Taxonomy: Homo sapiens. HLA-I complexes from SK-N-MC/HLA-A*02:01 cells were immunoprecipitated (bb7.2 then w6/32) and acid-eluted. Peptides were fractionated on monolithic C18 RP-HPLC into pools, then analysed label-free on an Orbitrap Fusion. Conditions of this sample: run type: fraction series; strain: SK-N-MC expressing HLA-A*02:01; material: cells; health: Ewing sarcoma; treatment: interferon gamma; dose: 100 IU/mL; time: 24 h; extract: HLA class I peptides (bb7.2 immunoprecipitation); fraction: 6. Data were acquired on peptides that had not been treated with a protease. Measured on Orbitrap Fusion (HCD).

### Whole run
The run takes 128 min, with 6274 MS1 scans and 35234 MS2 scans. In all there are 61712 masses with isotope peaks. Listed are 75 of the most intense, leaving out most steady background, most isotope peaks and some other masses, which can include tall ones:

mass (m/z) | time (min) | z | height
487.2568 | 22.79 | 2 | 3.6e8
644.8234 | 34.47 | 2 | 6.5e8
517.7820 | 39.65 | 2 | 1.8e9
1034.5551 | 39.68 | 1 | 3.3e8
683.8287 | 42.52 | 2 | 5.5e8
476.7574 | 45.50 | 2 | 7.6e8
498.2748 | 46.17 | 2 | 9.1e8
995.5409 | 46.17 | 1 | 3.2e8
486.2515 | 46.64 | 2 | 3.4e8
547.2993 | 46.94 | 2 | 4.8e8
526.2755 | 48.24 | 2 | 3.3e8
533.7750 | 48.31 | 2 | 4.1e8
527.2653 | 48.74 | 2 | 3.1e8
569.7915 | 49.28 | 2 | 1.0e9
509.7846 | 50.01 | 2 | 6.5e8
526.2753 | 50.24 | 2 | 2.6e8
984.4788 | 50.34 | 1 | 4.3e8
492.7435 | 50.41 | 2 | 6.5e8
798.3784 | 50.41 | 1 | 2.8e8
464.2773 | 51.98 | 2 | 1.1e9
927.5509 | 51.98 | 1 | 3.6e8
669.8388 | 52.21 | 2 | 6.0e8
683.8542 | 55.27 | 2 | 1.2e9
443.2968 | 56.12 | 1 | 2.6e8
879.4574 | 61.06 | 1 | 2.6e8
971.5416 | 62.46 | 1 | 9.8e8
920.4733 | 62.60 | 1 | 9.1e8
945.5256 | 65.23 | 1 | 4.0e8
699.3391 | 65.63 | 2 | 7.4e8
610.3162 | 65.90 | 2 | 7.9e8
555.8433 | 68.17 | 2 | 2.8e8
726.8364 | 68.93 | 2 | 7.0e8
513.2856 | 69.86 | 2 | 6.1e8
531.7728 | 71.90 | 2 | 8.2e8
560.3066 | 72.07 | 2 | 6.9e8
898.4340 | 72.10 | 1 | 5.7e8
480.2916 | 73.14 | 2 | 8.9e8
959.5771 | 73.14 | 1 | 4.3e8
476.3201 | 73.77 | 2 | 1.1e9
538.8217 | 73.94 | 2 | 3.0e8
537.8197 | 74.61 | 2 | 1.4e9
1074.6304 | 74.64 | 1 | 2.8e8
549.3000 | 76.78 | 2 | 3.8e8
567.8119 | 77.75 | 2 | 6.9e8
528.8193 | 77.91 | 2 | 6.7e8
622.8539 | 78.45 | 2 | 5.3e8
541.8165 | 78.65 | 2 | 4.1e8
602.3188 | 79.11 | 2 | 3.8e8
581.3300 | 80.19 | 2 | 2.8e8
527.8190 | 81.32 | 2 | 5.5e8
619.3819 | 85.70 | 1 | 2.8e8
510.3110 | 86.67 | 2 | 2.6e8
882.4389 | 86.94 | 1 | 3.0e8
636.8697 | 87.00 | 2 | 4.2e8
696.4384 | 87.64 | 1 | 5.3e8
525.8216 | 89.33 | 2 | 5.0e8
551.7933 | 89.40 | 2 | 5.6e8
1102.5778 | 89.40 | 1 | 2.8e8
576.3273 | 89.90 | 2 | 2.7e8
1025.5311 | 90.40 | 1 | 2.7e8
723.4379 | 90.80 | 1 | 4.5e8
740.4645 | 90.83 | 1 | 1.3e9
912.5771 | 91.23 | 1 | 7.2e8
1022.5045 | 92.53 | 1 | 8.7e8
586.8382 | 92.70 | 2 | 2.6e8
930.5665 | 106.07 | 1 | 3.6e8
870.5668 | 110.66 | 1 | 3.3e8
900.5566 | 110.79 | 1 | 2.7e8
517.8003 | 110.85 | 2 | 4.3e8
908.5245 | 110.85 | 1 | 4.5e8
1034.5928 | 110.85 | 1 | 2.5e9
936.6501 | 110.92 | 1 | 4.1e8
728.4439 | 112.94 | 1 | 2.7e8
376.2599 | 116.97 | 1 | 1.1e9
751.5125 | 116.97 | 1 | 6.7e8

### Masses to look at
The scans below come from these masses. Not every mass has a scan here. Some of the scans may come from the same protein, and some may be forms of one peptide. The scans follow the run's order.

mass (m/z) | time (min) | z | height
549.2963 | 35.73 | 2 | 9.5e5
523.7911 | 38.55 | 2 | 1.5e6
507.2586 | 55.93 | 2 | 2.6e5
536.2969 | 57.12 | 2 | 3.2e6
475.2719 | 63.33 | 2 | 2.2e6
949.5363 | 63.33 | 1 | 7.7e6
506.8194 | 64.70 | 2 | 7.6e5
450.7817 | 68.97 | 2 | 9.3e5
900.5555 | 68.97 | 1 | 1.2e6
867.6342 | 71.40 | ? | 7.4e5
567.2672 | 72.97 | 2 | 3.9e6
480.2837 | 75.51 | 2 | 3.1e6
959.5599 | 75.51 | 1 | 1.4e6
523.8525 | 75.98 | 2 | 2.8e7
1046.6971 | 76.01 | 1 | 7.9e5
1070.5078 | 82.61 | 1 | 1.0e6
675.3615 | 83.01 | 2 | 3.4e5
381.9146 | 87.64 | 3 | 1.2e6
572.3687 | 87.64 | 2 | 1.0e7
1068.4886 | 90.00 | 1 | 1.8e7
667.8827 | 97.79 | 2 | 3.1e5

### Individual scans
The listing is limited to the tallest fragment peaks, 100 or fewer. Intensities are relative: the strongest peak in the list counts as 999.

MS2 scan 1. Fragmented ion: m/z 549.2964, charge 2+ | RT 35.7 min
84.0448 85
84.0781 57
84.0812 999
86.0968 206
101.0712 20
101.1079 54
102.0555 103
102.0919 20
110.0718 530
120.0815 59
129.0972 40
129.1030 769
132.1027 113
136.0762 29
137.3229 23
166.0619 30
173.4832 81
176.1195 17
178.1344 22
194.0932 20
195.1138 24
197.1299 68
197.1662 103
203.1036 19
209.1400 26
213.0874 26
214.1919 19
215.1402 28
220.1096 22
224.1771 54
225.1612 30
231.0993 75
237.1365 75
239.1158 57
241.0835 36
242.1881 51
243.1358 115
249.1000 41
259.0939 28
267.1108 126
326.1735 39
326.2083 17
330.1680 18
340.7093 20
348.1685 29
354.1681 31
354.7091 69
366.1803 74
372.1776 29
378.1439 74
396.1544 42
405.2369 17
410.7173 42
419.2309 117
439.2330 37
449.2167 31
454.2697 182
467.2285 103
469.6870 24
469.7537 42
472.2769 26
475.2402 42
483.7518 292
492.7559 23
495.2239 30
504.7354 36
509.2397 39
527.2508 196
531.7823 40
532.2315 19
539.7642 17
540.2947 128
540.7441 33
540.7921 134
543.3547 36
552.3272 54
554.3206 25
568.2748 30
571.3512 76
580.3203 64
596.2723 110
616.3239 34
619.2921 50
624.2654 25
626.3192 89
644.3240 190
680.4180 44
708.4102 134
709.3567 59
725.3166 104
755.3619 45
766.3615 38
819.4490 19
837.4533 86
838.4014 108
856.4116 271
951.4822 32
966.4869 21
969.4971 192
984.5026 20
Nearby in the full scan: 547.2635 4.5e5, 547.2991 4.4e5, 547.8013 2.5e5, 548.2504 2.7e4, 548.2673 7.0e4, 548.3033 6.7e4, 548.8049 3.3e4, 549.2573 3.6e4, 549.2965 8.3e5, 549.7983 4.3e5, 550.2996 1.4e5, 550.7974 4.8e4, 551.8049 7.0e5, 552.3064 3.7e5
Top hit: KLTEVHEEL
Probability correct: 0.99
Ion assignments:
84.0812,imm(K-NH3)
110.0718,imm(H)
483.7518,b8++
856.4116,y7+
86.0968,imm(L/I)
527.2508,y4+
969.4971,y8+
454.2697,b4-H2O+
708.4102,b6+
540.7921,precursor-NH3++
540.2947,precursor-H2O++
267.1108,internal-HE
419.2309,b7++
243.1358,y2-H2O+
132.1027,y1+
838.4014,y7-H2O+
467.2285,internal-TEVH
102.0555,imm(E)
626.3192,y5+
837.4533,b7+
84.0448,imm(E-H2O)
571.3512,b5+
231.0993,internal-TE
237.1365,internal-VH
366.1803,internal-EVH
378.1439,internal-HEE-H2O
354.7091,b6++
197.1299,internal-LT-H2O
239.1158,internal-HE-CO
101.1079,a1+
224.1771,b2-H2O+
242.1881,b2+
755.3619,y6+
680.4180,a6+
396.1544,internal-HEE
410.7173,b7-NH3++
475.2402,b8-NH3++
249.1000,internal-HE-H2O
509.2397,y4-H2O+
241.0835,internal-EE-H2O
543.3547,a5+
951.4822,y8-H2O+
225.1612,b2-NH3+
495.2239,internal-EVHE
348.1685,internal-EVH-H2O
372.1776,y3-H2O+
259.0939,internal-EE
215.1402,internal-LT
472.2769,b4+
209.1400,internal-VH-CO
213.0874,internal-TE-H2O
554.3206,b5-NH3+
203.1036,internal-TE-CO
214.1919,a2+
819.4490,b7-H2O+
330.1680,internal-TEV
326.2083,b3-NH3+

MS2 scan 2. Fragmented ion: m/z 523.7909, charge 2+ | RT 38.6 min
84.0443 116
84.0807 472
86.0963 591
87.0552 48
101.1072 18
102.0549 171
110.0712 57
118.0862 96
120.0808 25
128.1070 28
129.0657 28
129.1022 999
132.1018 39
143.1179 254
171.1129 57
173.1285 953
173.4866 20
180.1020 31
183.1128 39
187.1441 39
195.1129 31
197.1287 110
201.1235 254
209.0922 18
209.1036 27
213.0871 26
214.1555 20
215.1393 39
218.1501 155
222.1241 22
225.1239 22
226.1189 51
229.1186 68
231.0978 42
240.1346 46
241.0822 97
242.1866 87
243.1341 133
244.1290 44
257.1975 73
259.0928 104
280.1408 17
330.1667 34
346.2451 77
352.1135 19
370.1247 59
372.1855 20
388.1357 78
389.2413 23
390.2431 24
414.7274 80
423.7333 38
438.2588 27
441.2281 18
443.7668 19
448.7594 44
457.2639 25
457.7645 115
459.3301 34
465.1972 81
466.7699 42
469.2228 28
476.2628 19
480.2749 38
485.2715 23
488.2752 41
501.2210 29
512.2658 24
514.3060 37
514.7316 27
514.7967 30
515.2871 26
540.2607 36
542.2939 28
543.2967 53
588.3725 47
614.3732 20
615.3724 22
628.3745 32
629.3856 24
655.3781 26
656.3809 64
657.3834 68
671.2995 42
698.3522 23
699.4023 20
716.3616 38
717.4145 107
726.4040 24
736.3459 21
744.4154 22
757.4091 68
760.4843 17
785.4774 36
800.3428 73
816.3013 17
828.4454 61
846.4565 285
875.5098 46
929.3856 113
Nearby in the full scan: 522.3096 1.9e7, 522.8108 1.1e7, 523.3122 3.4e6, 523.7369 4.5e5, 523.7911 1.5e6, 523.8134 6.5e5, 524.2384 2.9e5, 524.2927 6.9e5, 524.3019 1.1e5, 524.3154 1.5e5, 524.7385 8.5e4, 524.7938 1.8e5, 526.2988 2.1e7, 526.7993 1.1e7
Top hit: SLEEELKKA
Probability correct: 0.99
Ion assignments:
173.1285,a2+
86.0963,imm(L/I)
84.0807,imm(K-NH3)
846.4565,y7+
201.1235,b2+
102.0549,imm(E)
218.1501,y2+
84.0443,imm(E-H2O)
717.4145,y6+
414.7274,y7-H2O++
388.1357,internal-EEE
346.2451,y3+
828.4454,y7-H2O+
370.1247,internal-EEE-H2O
588.3725,y5+
183.1128,b2-H2O+
423.7333,y7++
480.2749,y8++
459.3301,y4+
330.1667,b3+
501.2210,internal-LEEE
699.4023,y6-H2O+
101.1072,imm(K)
Probable co-eluting peptide: LM(ox)AHAMEEV [z=2] - y1+ 118.0862, b4+ 469.2228, b5+ 540.2607, b6+ 671.2995, b7+ 800.3428, b8+ 929.3856

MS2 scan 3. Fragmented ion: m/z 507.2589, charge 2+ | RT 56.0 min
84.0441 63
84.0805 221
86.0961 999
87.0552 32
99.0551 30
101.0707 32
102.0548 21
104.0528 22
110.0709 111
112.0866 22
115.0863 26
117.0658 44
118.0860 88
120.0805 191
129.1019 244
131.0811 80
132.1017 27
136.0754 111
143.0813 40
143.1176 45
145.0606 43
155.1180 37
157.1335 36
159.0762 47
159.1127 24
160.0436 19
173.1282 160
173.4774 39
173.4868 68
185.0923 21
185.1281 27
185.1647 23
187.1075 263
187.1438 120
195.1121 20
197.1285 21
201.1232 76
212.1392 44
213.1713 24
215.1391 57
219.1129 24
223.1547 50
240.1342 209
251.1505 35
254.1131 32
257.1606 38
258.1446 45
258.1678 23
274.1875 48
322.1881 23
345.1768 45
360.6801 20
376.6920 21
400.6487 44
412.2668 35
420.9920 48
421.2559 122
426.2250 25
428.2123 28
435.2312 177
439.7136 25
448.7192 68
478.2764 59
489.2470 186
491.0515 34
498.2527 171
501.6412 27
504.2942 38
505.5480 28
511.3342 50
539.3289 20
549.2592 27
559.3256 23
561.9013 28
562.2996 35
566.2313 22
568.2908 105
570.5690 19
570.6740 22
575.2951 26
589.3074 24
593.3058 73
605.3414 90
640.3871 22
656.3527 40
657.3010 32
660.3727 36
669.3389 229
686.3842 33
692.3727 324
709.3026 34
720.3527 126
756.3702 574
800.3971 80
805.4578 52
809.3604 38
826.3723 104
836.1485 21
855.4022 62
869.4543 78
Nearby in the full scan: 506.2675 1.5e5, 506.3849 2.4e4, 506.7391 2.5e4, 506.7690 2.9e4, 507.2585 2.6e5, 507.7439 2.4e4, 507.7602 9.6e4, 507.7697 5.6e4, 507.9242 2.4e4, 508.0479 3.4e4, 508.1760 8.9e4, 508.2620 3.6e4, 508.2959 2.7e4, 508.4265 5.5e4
Top hit: GSLSTM(ox)FRV
Probability correct: 0.99
Ion assignments:
86.0961,imm(L/I)
756.3702,y6+
692.3727,y6-CH4SO+
669.3389,y5+
240.1342,b3-H2O+
120.0805,imm(F)
435.2312,y7++
498.2527,precursor-H2O++
173.1282,internal-SL-CO
421.2559,y3+
568.2908,y4+
605.3414,y5-CH4SO+
118.0860,y1+
869.4543,y7+
201.1232,internal-SL
448.7192,b8++
805.4578,y7-CH4SO+
274.1875,y2+
258.1446,b3+
345.1768,b4+
117.0658,a2+
145.0606,b2+
257.1606,y2-NH3+
504.2942,y4-CH4SO+
428.2123,b5-H2O+
439.7136,b8-H2O++
426.2250,y7-H2O++
112.0866,imm(R-NH3)
104.0528,imm(M)

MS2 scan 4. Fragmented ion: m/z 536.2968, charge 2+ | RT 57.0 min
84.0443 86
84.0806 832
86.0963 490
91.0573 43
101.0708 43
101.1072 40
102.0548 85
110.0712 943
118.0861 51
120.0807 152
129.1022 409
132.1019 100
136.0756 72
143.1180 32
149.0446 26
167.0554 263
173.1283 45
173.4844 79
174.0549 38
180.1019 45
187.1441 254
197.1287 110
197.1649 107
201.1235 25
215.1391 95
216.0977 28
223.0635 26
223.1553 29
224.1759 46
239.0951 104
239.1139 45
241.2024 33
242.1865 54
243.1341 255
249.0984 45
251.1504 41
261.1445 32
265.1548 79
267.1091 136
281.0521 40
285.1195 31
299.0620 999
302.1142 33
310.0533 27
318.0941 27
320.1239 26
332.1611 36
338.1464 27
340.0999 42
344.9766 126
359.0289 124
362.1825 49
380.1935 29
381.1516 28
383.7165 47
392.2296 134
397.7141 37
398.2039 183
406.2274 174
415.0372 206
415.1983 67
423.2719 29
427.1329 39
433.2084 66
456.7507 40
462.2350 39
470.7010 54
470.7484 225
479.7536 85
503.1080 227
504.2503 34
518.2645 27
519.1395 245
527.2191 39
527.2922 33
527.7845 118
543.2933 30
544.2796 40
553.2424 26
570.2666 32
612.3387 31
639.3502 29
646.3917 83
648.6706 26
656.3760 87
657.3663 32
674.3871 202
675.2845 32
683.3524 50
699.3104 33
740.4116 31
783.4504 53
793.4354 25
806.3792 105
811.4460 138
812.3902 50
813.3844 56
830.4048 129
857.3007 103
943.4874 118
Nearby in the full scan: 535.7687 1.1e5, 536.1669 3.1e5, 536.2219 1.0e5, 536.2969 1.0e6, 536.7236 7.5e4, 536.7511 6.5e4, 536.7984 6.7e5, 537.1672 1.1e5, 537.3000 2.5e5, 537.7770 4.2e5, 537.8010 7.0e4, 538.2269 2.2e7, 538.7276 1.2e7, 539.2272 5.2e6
Top hit: SLMKTLHLE
Probability correct: 0.55
Ion assignments:
110.0712,imm(H)
84.0806,imm(K-NH3)
86.0963,imm(L/I)
243.1341,y2-H2O+
674.3871,b6+
398.2039,y3+
406.2274,b7++
811.4460,b7+
527.7845,precursor-NH3++
656.3760,b6-H2O+
84.0443,imm(E-H2O)
102.0548,imm(E)
646.3917,a6+
783.4504,a7+
173.1283,a2+
101.1072,imm(K)
544.2796,b5-NH3+
397.7141,b7-NH3++
332.1611,b3+
527.2922,precursor-H2O++
657.3663,b6-NH3+
261.1445,y2+
612.3387,y5+
543.2933,b5-H2O+
380.1935,y3-H2O+
201.1235,b2+
793.4354,b7-H2O+

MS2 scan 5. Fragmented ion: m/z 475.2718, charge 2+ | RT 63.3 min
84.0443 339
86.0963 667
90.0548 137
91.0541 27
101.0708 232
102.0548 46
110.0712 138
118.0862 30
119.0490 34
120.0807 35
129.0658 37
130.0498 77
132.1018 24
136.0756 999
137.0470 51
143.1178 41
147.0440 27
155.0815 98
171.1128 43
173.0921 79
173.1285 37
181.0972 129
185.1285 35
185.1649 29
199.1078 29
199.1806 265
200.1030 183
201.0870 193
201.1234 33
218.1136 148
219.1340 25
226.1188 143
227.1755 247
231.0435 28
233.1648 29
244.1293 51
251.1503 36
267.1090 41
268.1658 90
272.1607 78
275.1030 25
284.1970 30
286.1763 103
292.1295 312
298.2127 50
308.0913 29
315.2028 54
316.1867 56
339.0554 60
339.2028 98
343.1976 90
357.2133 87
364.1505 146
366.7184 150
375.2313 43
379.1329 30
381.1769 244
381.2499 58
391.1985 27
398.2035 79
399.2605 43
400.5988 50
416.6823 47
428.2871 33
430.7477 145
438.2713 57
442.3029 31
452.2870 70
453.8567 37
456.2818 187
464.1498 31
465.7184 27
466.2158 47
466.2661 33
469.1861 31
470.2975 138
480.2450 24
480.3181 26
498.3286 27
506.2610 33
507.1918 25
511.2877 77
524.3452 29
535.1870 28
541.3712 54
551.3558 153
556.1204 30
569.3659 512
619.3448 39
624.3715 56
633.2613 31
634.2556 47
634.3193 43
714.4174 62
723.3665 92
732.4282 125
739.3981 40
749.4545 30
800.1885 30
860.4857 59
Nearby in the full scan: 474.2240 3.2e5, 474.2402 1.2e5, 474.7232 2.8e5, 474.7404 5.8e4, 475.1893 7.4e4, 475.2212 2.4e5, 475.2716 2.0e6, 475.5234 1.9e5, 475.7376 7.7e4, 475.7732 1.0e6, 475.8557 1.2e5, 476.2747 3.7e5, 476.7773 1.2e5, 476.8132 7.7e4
Top hit: ILATAVYQA
Probability correct: 0.99
Ion assignments:
136.0756,imm(Y)
86.0963,imm(L/I)
569.3659,b6+
84.0443,imm(Q-NH3)
292.1295,internal-YQ
199.1806,a2+
227.1755,b2+
381.1769,y3+
101.0708,imm(Q)
201.0870,y2-NH3+
200.1030,y2-H2O+
551.3558,b6-H2O+
218.1136,y2+
364.1505,y3-NH3+
226.1188,internal-ATA-H2O
470.2975,b5+
90.0548,y1+
732.4282,b7+
286.1763,internal-LAT
155.0815,internal-AT-H2O
723.3665,y7+
343.1976,internal-ATAV
268.1658,internal-LAT-H2O
357.2133,internal-LATA
173.0921,internal-AT
272.1607,internal-TAV
452.2870,b5-H2O+
714.4174,b7-H2O+
860.4857,b8+
381.2499,b4-H2O+
541.3712,a6+
244.1293,internal-ATA
298.2127,b3+
399.2605,b4+
171.1128,internal-AV
634.3193,y6-H2O+
143.1178,internal-AV-CO
185.1285,internal-LA
466.2661,precursor-H2O++
442.3029,a5+
391.1985,internal-VYQ
480.2450,y4+

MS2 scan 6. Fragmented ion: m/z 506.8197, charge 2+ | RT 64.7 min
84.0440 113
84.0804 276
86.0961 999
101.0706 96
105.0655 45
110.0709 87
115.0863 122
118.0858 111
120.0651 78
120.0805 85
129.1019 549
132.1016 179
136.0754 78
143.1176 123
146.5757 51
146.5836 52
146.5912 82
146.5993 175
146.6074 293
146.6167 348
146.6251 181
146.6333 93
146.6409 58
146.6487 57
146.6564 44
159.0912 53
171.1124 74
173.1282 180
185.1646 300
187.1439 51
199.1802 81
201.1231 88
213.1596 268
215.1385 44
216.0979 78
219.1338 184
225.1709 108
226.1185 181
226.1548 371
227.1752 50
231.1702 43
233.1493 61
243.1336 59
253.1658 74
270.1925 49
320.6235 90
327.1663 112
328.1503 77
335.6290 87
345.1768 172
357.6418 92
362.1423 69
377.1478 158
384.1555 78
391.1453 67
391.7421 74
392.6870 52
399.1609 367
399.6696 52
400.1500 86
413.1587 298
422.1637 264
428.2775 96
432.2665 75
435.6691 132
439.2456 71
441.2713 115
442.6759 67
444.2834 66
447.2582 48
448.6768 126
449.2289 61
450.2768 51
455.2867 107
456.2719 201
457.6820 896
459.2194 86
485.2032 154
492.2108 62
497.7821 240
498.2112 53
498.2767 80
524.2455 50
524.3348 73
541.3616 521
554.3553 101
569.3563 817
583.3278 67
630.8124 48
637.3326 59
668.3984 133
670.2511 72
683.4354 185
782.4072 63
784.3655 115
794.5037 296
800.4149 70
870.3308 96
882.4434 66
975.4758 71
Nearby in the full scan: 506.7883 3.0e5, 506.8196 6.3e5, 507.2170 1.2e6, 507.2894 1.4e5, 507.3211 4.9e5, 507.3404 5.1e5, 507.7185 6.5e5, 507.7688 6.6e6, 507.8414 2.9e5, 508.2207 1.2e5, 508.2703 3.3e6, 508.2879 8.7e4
Top hit: RLWLPKSL
Probability correct: 0.80
Ion assignments:
86.0961,imm(L/I)
569.3563,b4+
541.3616,a4+
794.5037,b6+
84.0804,imm(K-NH3)
456.2719,b3+
219.1338,y2+
132.1016,y1+
441.2713,b7++
428.2775,a3+
201.1231,y2-H2O+
432.2665,b7-H2O++
253.1658,b2-NH3+
439.2456,b3-NH3+
444.2834,y4+
159.0912,imm(W)
270.1925,b2+
Probable co-eluting peptide: VLIEVNPQT [z=2] - y1+ 120.0651, b2+ 213.1596, y3+ 345.1768, b4+ 455.2867, y4+ 459.2194, b5+ 554.3553, b6+ 668.3984, y7+ 800.4149

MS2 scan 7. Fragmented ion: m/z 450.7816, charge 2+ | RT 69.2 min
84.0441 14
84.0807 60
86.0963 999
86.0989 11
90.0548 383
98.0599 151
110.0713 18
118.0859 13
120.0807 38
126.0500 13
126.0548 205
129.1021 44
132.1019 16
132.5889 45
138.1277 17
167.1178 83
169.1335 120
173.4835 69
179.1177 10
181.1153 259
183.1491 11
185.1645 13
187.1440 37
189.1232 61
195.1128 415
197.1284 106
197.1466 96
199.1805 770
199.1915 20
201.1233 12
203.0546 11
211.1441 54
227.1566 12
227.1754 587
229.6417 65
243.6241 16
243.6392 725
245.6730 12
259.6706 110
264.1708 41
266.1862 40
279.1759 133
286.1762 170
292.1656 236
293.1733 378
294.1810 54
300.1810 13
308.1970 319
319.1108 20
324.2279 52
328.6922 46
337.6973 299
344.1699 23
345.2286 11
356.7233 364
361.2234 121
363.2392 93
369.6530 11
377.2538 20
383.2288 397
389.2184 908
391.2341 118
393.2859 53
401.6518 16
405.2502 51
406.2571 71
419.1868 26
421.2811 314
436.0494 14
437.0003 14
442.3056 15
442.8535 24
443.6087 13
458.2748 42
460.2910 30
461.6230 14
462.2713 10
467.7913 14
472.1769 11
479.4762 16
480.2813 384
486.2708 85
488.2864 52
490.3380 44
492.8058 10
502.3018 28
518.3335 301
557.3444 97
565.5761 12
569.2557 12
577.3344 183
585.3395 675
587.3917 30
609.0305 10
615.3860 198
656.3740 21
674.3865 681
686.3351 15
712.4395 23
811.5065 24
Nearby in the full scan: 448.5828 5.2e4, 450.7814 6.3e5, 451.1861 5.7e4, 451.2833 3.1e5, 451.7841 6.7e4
Top hit: LLPPPPPVA
Probability correct: 0.99
Ion assignments:
86.0963,imm(L/I)
389.2184,internal-PPPP
199.1805,a2+
674.3865,y7+
585.3395,internal-PPPPPV
227.1754,b2+
195.1128,internal-PP
383.2288,y4+
480.2813,y5+
90.0548,y1+
308.1970,internal-LPP
421.2811,b4+
518.3335,b5+
292.1656,internal-PPP
615.3860,b6+
577.3344,y6+
286.1762,y3+
169.1335,internal-PV-CO
391.2341,internal-PPPV
197.1284,internal-PV
486.2708,internal-PPPPP
167.1178,internal-PP-CO
189.1232,y2+
294.1810,internal-PPV
211.1441,internal-LP
393.2859,a4+
324.2279,b3+
488.2864,internal-PPPPV
405.2502,internal-LPPP
490.3380,a5+
587.3917,a6+
811.5065,b8+
712.4395,b7+
183.1491,internal-LP-CO

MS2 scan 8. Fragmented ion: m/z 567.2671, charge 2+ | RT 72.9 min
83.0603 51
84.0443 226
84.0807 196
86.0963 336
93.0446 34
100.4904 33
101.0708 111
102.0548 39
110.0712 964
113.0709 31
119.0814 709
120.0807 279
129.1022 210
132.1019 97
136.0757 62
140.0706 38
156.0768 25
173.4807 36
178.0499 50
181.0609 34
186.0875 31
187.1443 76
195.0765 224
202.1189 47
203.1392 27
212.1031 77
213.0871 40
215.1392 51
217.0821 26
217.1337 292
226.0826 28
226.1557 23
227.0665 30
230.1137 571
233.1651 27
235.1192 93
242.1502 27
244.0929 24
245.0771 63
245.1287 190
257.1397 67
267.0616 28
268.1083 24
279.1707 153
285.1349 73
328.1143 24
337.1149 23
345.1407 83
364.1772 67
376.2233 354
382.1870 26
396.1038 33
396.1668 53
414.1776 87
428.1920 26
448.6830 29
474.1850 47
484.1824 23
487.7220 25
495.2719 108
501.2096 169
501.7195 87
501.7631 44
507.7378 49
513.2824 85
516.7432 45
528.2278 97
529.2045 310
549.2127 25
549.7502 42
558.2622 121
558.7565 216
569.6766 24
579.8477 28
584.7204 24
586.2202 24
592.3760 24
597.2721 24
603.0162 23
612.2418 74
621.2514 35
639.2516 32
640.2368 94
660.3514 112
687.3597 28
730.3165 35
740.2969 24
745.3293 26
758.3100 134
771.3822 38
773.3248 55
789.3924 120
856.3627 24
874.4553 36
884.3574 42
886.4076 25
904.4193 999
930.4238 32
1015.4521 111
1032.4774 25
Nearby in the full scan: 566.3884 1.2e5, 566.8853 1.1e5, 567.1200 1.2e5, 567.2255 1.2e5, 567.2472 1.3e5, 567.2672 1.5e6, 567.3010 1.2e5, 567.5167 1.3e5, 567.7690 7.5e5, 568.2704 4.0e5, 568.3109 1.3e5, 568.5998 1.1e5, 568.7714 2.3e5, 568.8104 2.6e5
Top hit: TQDEFHPFI
Probability correct: 0.99
Ion assignments:
904.4193,y7+
110.0712,imm(H)
230.1137,b2+
376.2233,y3+
86.0963,imm(L/I)
529.2045,internal-DEFH
217.1337,internal-PF-CO
120.0807,imm(F)
84.0443,imm(E-H2O)
558.7565,precursor-NH3++
245.1287,internal-PF
279.1707,y2+
758.3100,b6+
558.2622,precursor-H2O++
789.3924,y6+
660.3514,y5+
1015.4521,y8-NH3+
101.0708,imm(Q)
495.2719,y4-H2O+
132.1019,y1+
235.1192,internal-HP
501.7195,b8++
414.1776,internal-EFH
513.2824,y4+
345.1407,b3+
212.1031,b2-H2O+
285.1349,internal-FH
257.1397,internal-FH-CO
245.0771,internal-DE
396.1668,internal-EFH-H2O
507.7378,y8-H2O++
202.1189,a2+
474.1850,b4+
516.7432,y8++
213.0871,b2-NH3+
102.0548,imm(E)
771.3822,y6-H2O+
730.3165,a6+
621.2514,b5+
227.0665,internal-DE-H2O
217.0821,internal-DE-CO
382.1870,internal-FHP
1032.4774,y8+
886.4076,y7-H2O+
740.2969,b6-H2O+
328.1143,b3-NH3+
244.0929,internal-QD

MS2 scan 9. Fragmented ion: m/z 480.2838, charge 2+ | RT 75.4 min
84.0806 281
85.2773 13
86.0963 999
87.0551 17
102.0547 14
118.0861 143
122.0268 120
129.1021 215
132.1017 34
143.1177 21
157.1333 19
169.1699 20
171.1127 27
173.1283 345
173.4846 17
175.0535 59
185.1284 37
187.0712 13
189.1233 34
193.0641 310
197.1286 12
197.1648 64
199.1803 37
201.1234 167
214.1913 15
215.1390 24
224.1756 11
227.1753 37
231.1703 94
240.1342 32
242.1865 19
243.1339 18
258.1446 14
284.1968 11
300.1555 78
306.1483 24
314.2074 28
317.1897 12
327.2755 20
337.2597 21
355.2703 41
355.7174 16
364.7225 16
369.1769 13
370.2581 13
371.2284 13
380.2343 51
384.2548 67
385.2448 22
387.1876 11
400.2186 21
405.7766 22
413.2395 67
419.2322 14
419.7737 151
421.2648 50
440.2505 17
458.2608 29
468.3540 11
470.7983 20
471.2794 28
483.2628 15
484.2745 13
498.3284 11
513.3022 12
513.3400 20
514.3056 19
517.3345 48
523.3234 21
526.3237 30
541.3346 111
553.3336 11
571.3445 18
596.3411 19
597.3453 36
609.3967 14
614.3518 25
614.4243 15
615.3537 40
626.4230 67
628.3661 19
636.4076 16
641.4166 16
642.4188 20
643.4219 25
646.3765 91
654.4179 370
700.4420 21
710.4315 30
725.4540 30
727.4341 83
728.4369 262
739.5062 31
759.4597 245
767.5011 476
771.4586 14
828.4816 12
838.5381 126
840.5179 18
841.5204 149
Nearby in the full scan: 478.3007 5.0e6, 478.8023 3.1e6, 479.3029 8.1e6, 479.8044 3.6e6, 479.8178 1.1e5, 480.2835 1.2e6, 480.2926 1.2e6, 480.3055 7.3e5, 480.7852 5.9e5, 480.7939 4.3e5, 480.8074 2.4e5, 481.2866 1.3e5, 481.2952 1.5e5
Top hit: KLLGEIIAC
Probability correct: 0.99
Ion assignments:
86.0963,imm(L/I)
767.5011,b7+
654.4179,b6+
193.0641,y2+
84.0806,imm(K-NH3)
419.7737,b8++
838.5381,b8+
122.0268,y1+
541.3346,b5+
300.1555,internal-LGE
384.2548,b7++
413.2395,internal-LLGE
626.4230,a6+
175.0535,y2-H2O+
355.2703,b3+
185.1284,internal-IA
227.1753,internal-LL
199.1803,internal-LL-CO
739.5062,a7+
471.2794,precursor-H2O++
171.1127,internal-LG
215.1390,internal-EI-CO
306.1483,y3+
143.1177,internal-LG-CO
523.3234,b5-H2O+
337.2597,b3-H2O+
513.3400,a5+
327.2755,a3+
242.1865,b2+
157.1333,internal-IA-CO
243.1339,internal-EI
636.4076,b6-H2O+
214.1913,a2+
419.2322,y4+
102.0547,imm(E)
187.0712,internal-GE
224.1756,b2-H2O+
284.1968,internal-LLG
Probable co-eluting peptide: SLLEKSLGL [z=2] - y1+ 132.1017, y2+ 189.1233, b2+ 201.1234, b3+ 314.2074, y5+ 517.3345, b5+ 571.3445, y6+ 646.3765, y7+ 759.4597, b7+ 771.4586, b8+ 828.4816

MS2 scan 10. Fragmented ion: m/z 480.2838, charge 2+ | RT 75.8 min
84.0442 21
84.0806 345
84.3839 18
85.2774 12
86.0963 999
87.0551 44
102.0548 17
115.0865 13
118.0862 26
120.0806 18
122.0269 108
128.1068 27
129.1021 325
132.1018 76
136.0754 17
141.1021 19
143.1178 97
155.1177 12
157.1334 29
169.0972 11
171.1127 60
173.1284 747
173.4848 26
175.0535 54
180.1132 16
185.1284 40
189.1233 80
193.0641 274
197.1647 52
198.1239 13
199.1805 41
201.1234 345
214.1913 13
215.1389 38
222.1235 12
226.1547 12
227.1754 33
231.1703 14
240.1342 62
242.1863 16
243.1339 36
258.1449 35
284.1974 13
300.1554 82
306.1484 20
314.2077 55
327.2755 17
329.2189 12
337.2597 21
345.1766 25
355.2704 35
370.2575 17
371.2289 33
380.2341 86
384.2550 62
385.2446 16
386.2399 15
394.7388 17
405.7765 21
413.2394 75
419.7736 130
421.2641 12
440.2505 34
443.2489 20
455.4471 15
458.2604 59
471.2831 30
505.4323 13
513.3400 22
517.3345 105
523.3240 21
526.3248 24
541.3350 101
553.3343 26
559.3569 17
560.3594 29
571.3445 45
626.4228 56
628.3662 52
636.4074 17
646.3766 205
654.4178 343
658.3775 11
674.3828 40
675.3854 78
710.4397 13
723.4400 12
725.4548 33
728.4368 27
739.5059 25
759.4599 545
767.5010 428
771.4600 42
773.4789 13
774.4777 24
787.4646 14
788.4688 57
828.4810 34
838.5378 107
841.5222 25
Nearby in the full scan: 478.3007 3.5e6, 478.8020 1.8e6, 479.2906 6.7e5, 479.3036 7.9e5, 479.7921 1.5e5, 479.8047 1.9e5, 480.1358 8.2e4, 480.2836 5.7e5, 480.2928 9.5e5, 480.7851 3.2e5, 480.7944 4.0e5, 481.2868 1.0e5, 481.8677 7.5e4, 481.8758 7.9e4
Same precursor as scan 9 and at about the same time. Recurring here: scan 9's b6+, b7+, b7++, b8+, b8++, y1+, y2+ and y3+.
Top hit: KLLGEIIAC
Probability correct: 0.99
Ion assignments:
86.0963,imm(L/I)
767.5010,b7+
84.0806,imm(K-NH3)
654.4178,b6+
193.0641,y2+
419.7736,b8++
122.0269,y1+
838.5378,b8+
541.3350,b5+
300.1554,internal-LGE
413.2394,internal-LLGE
384.2550,b7++
626.4228,a6+
175.0535,y2-H2O+
355.2704,b3+
471.2831,precursor-H2O++
739.5059,a7+
513.3400,a5+
337.2597,b3-H2O+
84.0442,imm(E-H2O)
523.3240,b5-H2O+
306.1484,y3+
102.0548,imm(E)
327.2755,a3+
636.4074,b6-H2O+
242.1863,b2+
284.1974,internal-LLG
214.1913,a2+
Probable co-eluting peptide: SLLEKSLGL [z=2] - y1+ 132.1018, y2+ 189.1233, b2+ 201.1234, b3+ 314.2077, b4+ 443.2489, y5+ 517.3345, b5+ 571.3445, y6+ 646.3766, b6+ 658.3775, y7+ 759.4599, b7+ 771.4600, b8+ 828.4810

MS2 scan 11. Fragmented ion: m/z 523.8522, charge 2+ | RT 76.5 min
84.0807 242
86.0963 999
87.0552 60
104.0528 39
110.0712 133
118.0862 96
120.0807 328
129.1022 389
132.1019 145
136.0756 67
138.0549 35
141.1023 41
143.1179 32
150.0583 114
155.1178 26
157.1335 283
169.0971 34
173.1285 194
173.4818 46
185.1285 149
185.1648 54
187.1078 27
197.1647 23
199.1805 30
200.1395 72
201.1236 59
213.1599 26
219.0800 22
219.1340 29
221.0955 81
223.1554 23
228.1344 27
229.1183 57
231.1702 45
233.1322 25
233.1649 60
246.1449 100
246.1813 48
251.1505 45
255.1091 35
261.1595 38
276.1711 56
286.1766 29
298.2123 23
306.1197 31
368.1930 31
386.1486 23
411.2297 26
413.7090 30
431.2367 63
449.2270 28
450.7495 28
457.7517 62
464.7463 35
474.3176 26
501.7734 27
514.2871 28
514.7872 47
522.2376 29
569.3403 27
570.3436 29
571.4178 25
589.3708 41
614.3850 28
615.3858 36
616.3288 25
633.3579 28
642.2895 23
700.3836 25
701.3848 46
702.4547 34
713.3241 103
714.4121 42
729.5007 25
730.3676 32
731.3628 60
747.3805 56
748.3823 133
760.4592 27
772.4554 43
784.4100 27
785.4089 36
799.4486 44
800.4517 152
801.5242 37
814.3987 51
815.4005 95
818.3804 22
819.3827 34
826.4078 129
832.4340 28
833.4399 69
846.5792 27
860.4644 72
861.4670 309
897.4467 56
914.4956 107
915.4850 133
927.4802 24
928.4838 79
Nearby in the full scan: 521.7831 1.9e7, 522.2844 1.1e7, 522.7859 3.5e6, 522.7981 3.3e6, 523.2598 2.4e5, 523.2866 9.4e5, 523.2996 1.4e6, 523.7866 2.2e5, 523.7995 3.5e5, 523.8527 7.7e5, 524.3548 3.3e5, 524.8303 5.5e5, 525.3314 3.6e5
Top hit: SLFKLIVKV
Probability correct: 0.99
Ion assignments:
86.0963,imm(L/I)
120.0807,imm(F)
84.0807,imm(K-NH3)
173.1285,a2+
118.0862,y1+
201.1236,b2+
246.1813,y2+
589.3708,b5+
801.5242,b7+
702.4547,b6+
846.5792,y7+
571.4178,y5+
Probable co-eluting peptide: ALIDRMVNL [z=2] - y1+ 132.1019, b2+ 185.1285, y2+ 246.1449, b3+ 298.2123, b5+ 569.3403, b6+ 700.3836, y6+ 747.3805, b7+ 799.4486, y7+ 860.4644

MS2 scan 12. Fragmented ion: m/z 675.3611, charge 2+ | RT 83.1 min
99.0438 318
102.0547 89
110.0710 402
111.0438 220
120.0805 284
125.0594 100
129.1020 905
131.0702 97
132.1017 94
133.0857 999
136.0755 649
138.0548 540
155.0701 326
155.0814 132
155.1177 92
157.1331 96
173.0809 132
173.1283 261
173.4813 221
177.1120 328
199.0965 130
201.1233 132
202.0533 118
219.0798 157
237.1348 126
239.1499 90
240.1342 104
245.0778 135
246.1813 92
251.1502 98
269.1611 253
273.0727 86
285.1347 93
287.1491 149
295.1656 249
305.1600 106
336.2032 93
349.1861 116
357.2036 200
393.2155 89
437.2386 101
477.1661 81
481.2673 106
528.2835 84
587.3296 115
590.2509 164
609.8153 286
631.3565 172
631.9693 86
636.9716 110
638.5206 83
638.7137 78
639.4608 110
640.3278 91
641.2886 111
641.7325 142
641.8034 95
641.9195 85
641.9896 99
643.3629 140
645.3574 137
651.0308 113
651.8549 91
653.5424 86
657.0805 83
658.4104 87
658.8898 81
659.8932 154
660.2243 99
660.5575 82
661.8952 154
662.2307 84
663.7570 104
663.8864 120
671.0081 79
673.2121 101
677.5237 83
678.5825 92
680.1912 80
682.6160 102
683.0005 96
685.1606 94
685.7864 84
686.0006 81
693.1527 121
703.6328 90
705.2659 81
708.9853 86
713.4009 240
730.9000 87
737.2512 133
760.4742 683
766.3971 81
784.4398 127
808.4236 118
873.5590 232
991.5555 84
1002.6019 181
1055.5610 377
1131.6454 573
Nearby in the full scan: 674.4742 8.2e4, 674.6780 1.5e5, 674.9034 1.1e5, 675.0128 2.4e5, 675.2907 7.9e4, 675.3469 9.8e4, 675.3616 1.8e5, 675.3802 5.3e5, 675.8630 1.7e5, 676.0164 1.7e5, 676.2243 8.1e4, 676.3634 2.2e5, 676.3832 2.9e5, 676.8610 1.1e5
Top hit: AM(ox)EELPRVLYL
Probability correct: 0.99
Ion assignments:
760.4742,y6+
136.0755,imm(Y)
1131.6454,y9+
1055.5610,b9+
609.8153,b10++
295.1656,y2+
873.5590,y7+
1002.6019,y8+
590.2509,b5+
219.0798,b2+
643.3629,precursor-CH4SO++
155.0814,b2-CH4SO+
132.1017,y1+
102.0547,imm(E)
991.5555,b9-CH4SO+
528.2835,b9++
477.1661,b4+

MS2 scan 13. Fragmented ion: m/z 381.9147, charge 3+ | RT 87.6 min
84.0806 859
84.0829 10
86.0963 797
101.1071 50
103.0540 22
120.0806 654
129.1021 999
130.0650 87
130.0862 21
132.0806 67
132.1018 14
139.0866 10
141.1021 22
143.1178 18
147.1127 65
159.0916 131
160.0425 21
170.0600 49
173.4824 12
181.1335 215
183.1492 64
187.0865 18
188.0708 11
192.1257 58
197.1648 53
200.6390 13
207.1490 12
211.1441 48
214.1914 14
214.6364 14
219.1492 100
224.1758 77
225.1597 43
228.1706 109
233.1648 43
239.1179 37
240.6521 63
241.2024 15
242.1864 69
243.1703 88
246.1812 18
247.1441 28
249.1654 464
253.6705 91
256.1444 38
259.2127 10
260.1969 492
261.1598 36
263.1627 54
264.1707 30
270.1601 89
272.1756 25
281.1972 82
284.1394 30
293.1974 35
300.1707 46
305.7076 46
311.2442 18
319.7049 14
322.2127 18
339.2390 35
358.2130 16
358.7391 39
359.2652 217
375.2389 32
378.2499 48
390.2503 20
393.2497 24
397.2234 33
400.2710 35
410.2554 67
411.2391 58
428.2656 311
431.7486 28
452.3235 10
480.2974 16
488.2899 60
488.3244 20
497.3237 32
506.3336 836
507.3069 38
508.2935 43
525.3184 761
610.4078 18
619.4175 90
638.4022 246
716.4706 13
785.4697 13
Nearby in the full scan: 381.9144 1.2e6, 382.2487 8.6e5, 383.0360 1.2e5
Top hit: KLWPLFVKL
Probability correct: 0.99
Ion assignments:
84.0806,imm(K-NH3)
506.3336,y4+
86.0963,imm(L/I)
525.3184,b4+
120.0806,imm(F)
260.1969,y2+
428.2656,b3+
638.4022,b5+
359.2652,y3+
159.0916,imm(W)
228.1706,internal-VK
219.1492,internal-FV-CO
253.6705,y4++
619.4175,y5+
243.1703,y2-NH3+
224.1758,b2-H2O+
242.1864,b2+
410.2554,b3-H2O+
183.1492,internal-PL-CO
411.2391,b3-NH3+
263.1627,b4++
101.1071,a1+
211.1441,internal-PL
300.1707,internal-LW
233.1648,internal-LF-CO
508.2935,b4-NH3+
225.1597,b2-NH3+
358.7391,y6++
507.3069,b4-H2O+
256.1444,internal-WP-CO
261.1598,internal-LF
400.2710,a3+
397.2234,internal-LWP
375.2389,internal-FVK
497.3237,a4+
284.1394,internal-WP
247.1441,internal-FV
272.1756,internal-LW-CO
488.3244,y4-H2O+
610.4078,a5+
358.2130,internal-PLF
319.7049,b5++
132.1018,y1+
214.6364,b3++
214.1914,a2+
716.4706,y6+
785.4697,b6+

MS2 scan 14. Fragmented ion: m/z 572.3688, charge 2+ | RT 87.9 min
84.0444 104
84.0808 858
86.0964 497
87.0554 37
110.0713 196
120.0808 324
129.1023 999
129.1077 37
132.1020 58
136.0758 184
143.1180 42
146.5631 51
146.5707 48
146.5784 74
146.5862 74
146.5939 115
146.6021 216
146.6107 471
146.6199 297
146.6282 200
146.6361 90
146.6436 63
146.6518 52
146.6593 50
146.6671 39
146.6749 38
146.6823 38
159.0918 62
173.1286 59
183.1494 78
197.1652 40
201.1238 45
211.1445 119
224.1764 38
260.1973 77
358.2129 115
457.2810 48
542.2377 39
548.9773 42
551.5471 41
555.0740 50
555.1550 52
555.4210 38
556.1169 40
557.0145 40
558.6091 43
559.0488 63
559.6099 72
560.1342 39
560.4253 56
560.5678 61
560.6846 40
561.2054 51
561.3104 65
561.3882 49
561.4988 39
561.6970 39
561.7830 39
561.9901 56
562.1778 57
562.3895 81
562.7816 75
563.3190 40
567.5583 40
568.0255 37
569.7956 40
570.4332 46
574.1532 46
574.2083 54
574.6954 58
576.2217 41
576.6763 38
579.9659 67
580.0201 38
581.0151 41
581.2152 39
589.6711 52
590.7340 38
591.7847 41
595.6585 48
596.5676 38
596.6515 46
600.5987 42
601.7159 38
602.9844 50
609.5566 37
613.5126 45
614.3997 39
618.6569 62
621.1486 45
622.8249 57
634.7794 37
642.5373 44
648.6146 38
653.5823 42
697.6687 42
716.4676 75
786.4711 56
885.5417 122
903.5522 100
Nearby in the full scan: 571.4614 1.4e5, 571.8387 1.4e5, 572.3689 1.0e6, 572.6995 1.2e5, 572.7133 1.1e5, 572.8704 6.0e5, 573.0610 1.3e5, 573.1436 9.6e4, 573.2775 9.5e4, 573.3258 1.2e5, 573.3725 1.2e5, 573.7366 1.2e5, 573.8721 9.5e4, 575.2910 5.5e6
Same neutral mass as scan 13, in a different charge state and at about the same time. Shared peaks include that scan's y1+, y2+ and y6+.
Top hit: KLWPLFVKL
Probability correct: 0.80
Ion assignments:
84.0808,imm(K-NH3)
86.0964,imm(L/I)
120.0808,imm(F)
260.1973,y2+
716.4676,y6+
159.0918,imm(W)
132.1020,y1+
224.1764,b2-H2O+

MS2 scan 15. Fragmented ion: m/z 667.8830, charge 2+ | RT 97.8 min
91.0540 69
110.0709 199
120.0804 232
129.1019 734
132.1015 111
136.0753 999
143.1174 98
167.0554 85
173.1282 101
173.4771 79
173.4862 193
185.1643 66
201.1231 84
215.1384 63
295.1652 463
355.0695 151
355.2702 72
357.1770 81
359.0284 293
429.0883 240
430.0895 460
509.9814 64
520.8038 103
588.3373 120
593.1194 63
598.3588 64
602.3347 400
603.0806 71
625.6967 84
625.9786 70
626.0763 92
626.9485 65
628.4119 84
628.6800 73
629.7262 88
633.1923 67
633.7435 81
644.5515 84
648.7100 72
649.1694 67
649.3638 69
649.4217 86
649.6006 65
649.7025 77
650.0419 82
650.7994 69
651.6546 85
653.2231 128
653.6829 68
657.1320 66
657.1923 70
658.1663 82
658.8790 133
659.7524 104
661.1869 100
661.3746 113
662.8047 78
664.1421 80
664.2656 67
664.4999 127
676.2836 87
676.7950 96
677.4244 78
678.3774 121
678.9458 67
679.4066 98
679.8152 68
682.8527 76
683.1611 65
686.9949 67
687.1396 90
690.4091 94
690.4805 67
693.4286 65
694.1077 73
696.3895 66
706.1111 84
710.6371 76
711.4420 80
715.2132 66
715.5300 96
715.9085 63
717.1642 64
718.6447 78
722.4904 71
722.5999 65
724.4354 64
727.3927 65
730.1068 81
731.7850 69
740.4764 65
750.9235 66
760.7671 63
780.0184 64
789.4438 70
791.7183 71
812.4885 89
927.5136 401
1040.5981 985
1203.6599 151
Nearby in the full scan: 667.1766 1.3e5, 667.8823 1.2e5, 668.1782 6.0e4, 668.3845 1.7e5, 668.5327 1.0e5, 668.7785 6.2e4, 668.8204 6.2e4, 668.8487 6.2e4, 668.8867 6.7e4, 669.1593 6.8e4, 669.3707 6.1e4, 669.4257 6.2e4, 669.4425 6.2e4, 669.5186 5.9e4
Top hit: KLLDQLTDIYL
Probability correct: 0.99
Ion assignments:
136.0753,imm(Y)
1040.5981,b9+
295.1652,y2+
927.5136,b8+
602.3347,b10++
1203.6599,b10+
658.8790,precursor-H2O++
132.1015,y1+
520.8038,b9++
812.4885,b7+
357.1770,internal-LDQ
711.4420,b6+
355.2702,b3+
693.4286,b6-H2O+
598.3588,b5+

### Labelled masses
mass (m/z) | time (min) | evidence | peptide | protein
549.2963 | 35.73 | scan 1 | KLTEVHEEL | HOOK1
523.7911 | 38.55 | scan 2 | SLEEELKKA | HOOK1
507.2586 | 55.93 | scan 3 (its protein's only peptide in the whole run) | GSLSTM(ox)FRV | HAT1 (rests on one peptide)
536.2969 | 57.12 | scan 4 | SLMKTLHLE (uncertain) | PRAMEF13 (or a close relative), if the peptide is right
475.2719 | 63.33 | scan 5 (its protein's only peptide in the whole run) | ILATAVYQA | MED4 (rests on one peptide)
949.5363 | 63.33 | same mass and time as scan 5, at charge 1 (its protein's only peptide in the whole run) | ILATAVYQA | MED4 (rests on one peptide)
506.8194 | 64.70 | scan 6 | RLWLPKSL (uncertain) | UBE4B, if the peptide is right
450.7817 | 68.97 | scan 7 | LLPPPPPVA | NFIX (or a close relative)
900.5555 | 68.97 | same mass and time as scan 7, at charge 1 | LLPPPPPVA | NFIX (or a close relative)
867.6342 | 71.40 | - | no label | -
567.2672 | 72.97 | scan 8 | TQDEFHPFI | NFIX (or a close relative)
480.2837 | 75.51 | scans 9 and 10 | KLLGEIIAC | RIF1
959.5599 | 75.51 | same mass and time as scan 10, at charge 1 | KLLGEIIAC | RIF1
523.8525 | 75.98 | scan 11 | SLFKLIVKV | RIF1
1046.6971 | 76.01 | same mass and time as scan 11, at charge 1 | SLFKLIVKV | RIF1
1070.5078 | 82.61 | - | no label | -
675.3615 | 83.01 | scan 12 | AM(ox)EELPRVLYL | PRAMEF13 (or a close relative)
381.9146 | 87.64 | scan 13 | KLWPLFVKL | RIF1
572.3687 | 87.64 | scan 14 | KLWPLFVKL (uncertain) | RIF1, if the peptide is right
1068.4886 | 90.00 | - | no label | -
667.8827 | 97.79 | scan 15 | KLLDQLTDIYL | UBE4B

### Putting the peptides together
- Scans 1 and 2: 2 peptides of Protein Hook homolog 1 (HOOK1, Q9UJC3). These scans cover residues 356-364 and 556-564 of its 728 residues.
- Scans 7 and 8: 2 peptides of Nuclear factor 1 X-type (NFIX, Q14938). These scans cover residues 8-16 and 432-440 of its 502 residues. Each could also come from a close relative.
- Scans 9, 10, 11 and 13: 3 peptides of Telomere-associated protein RIF1 (RIF1, Q5UIP0). These scans cover residues 251-259, 802-810 and 887-895 of its 2472 residues. Scan 14 may belong here too.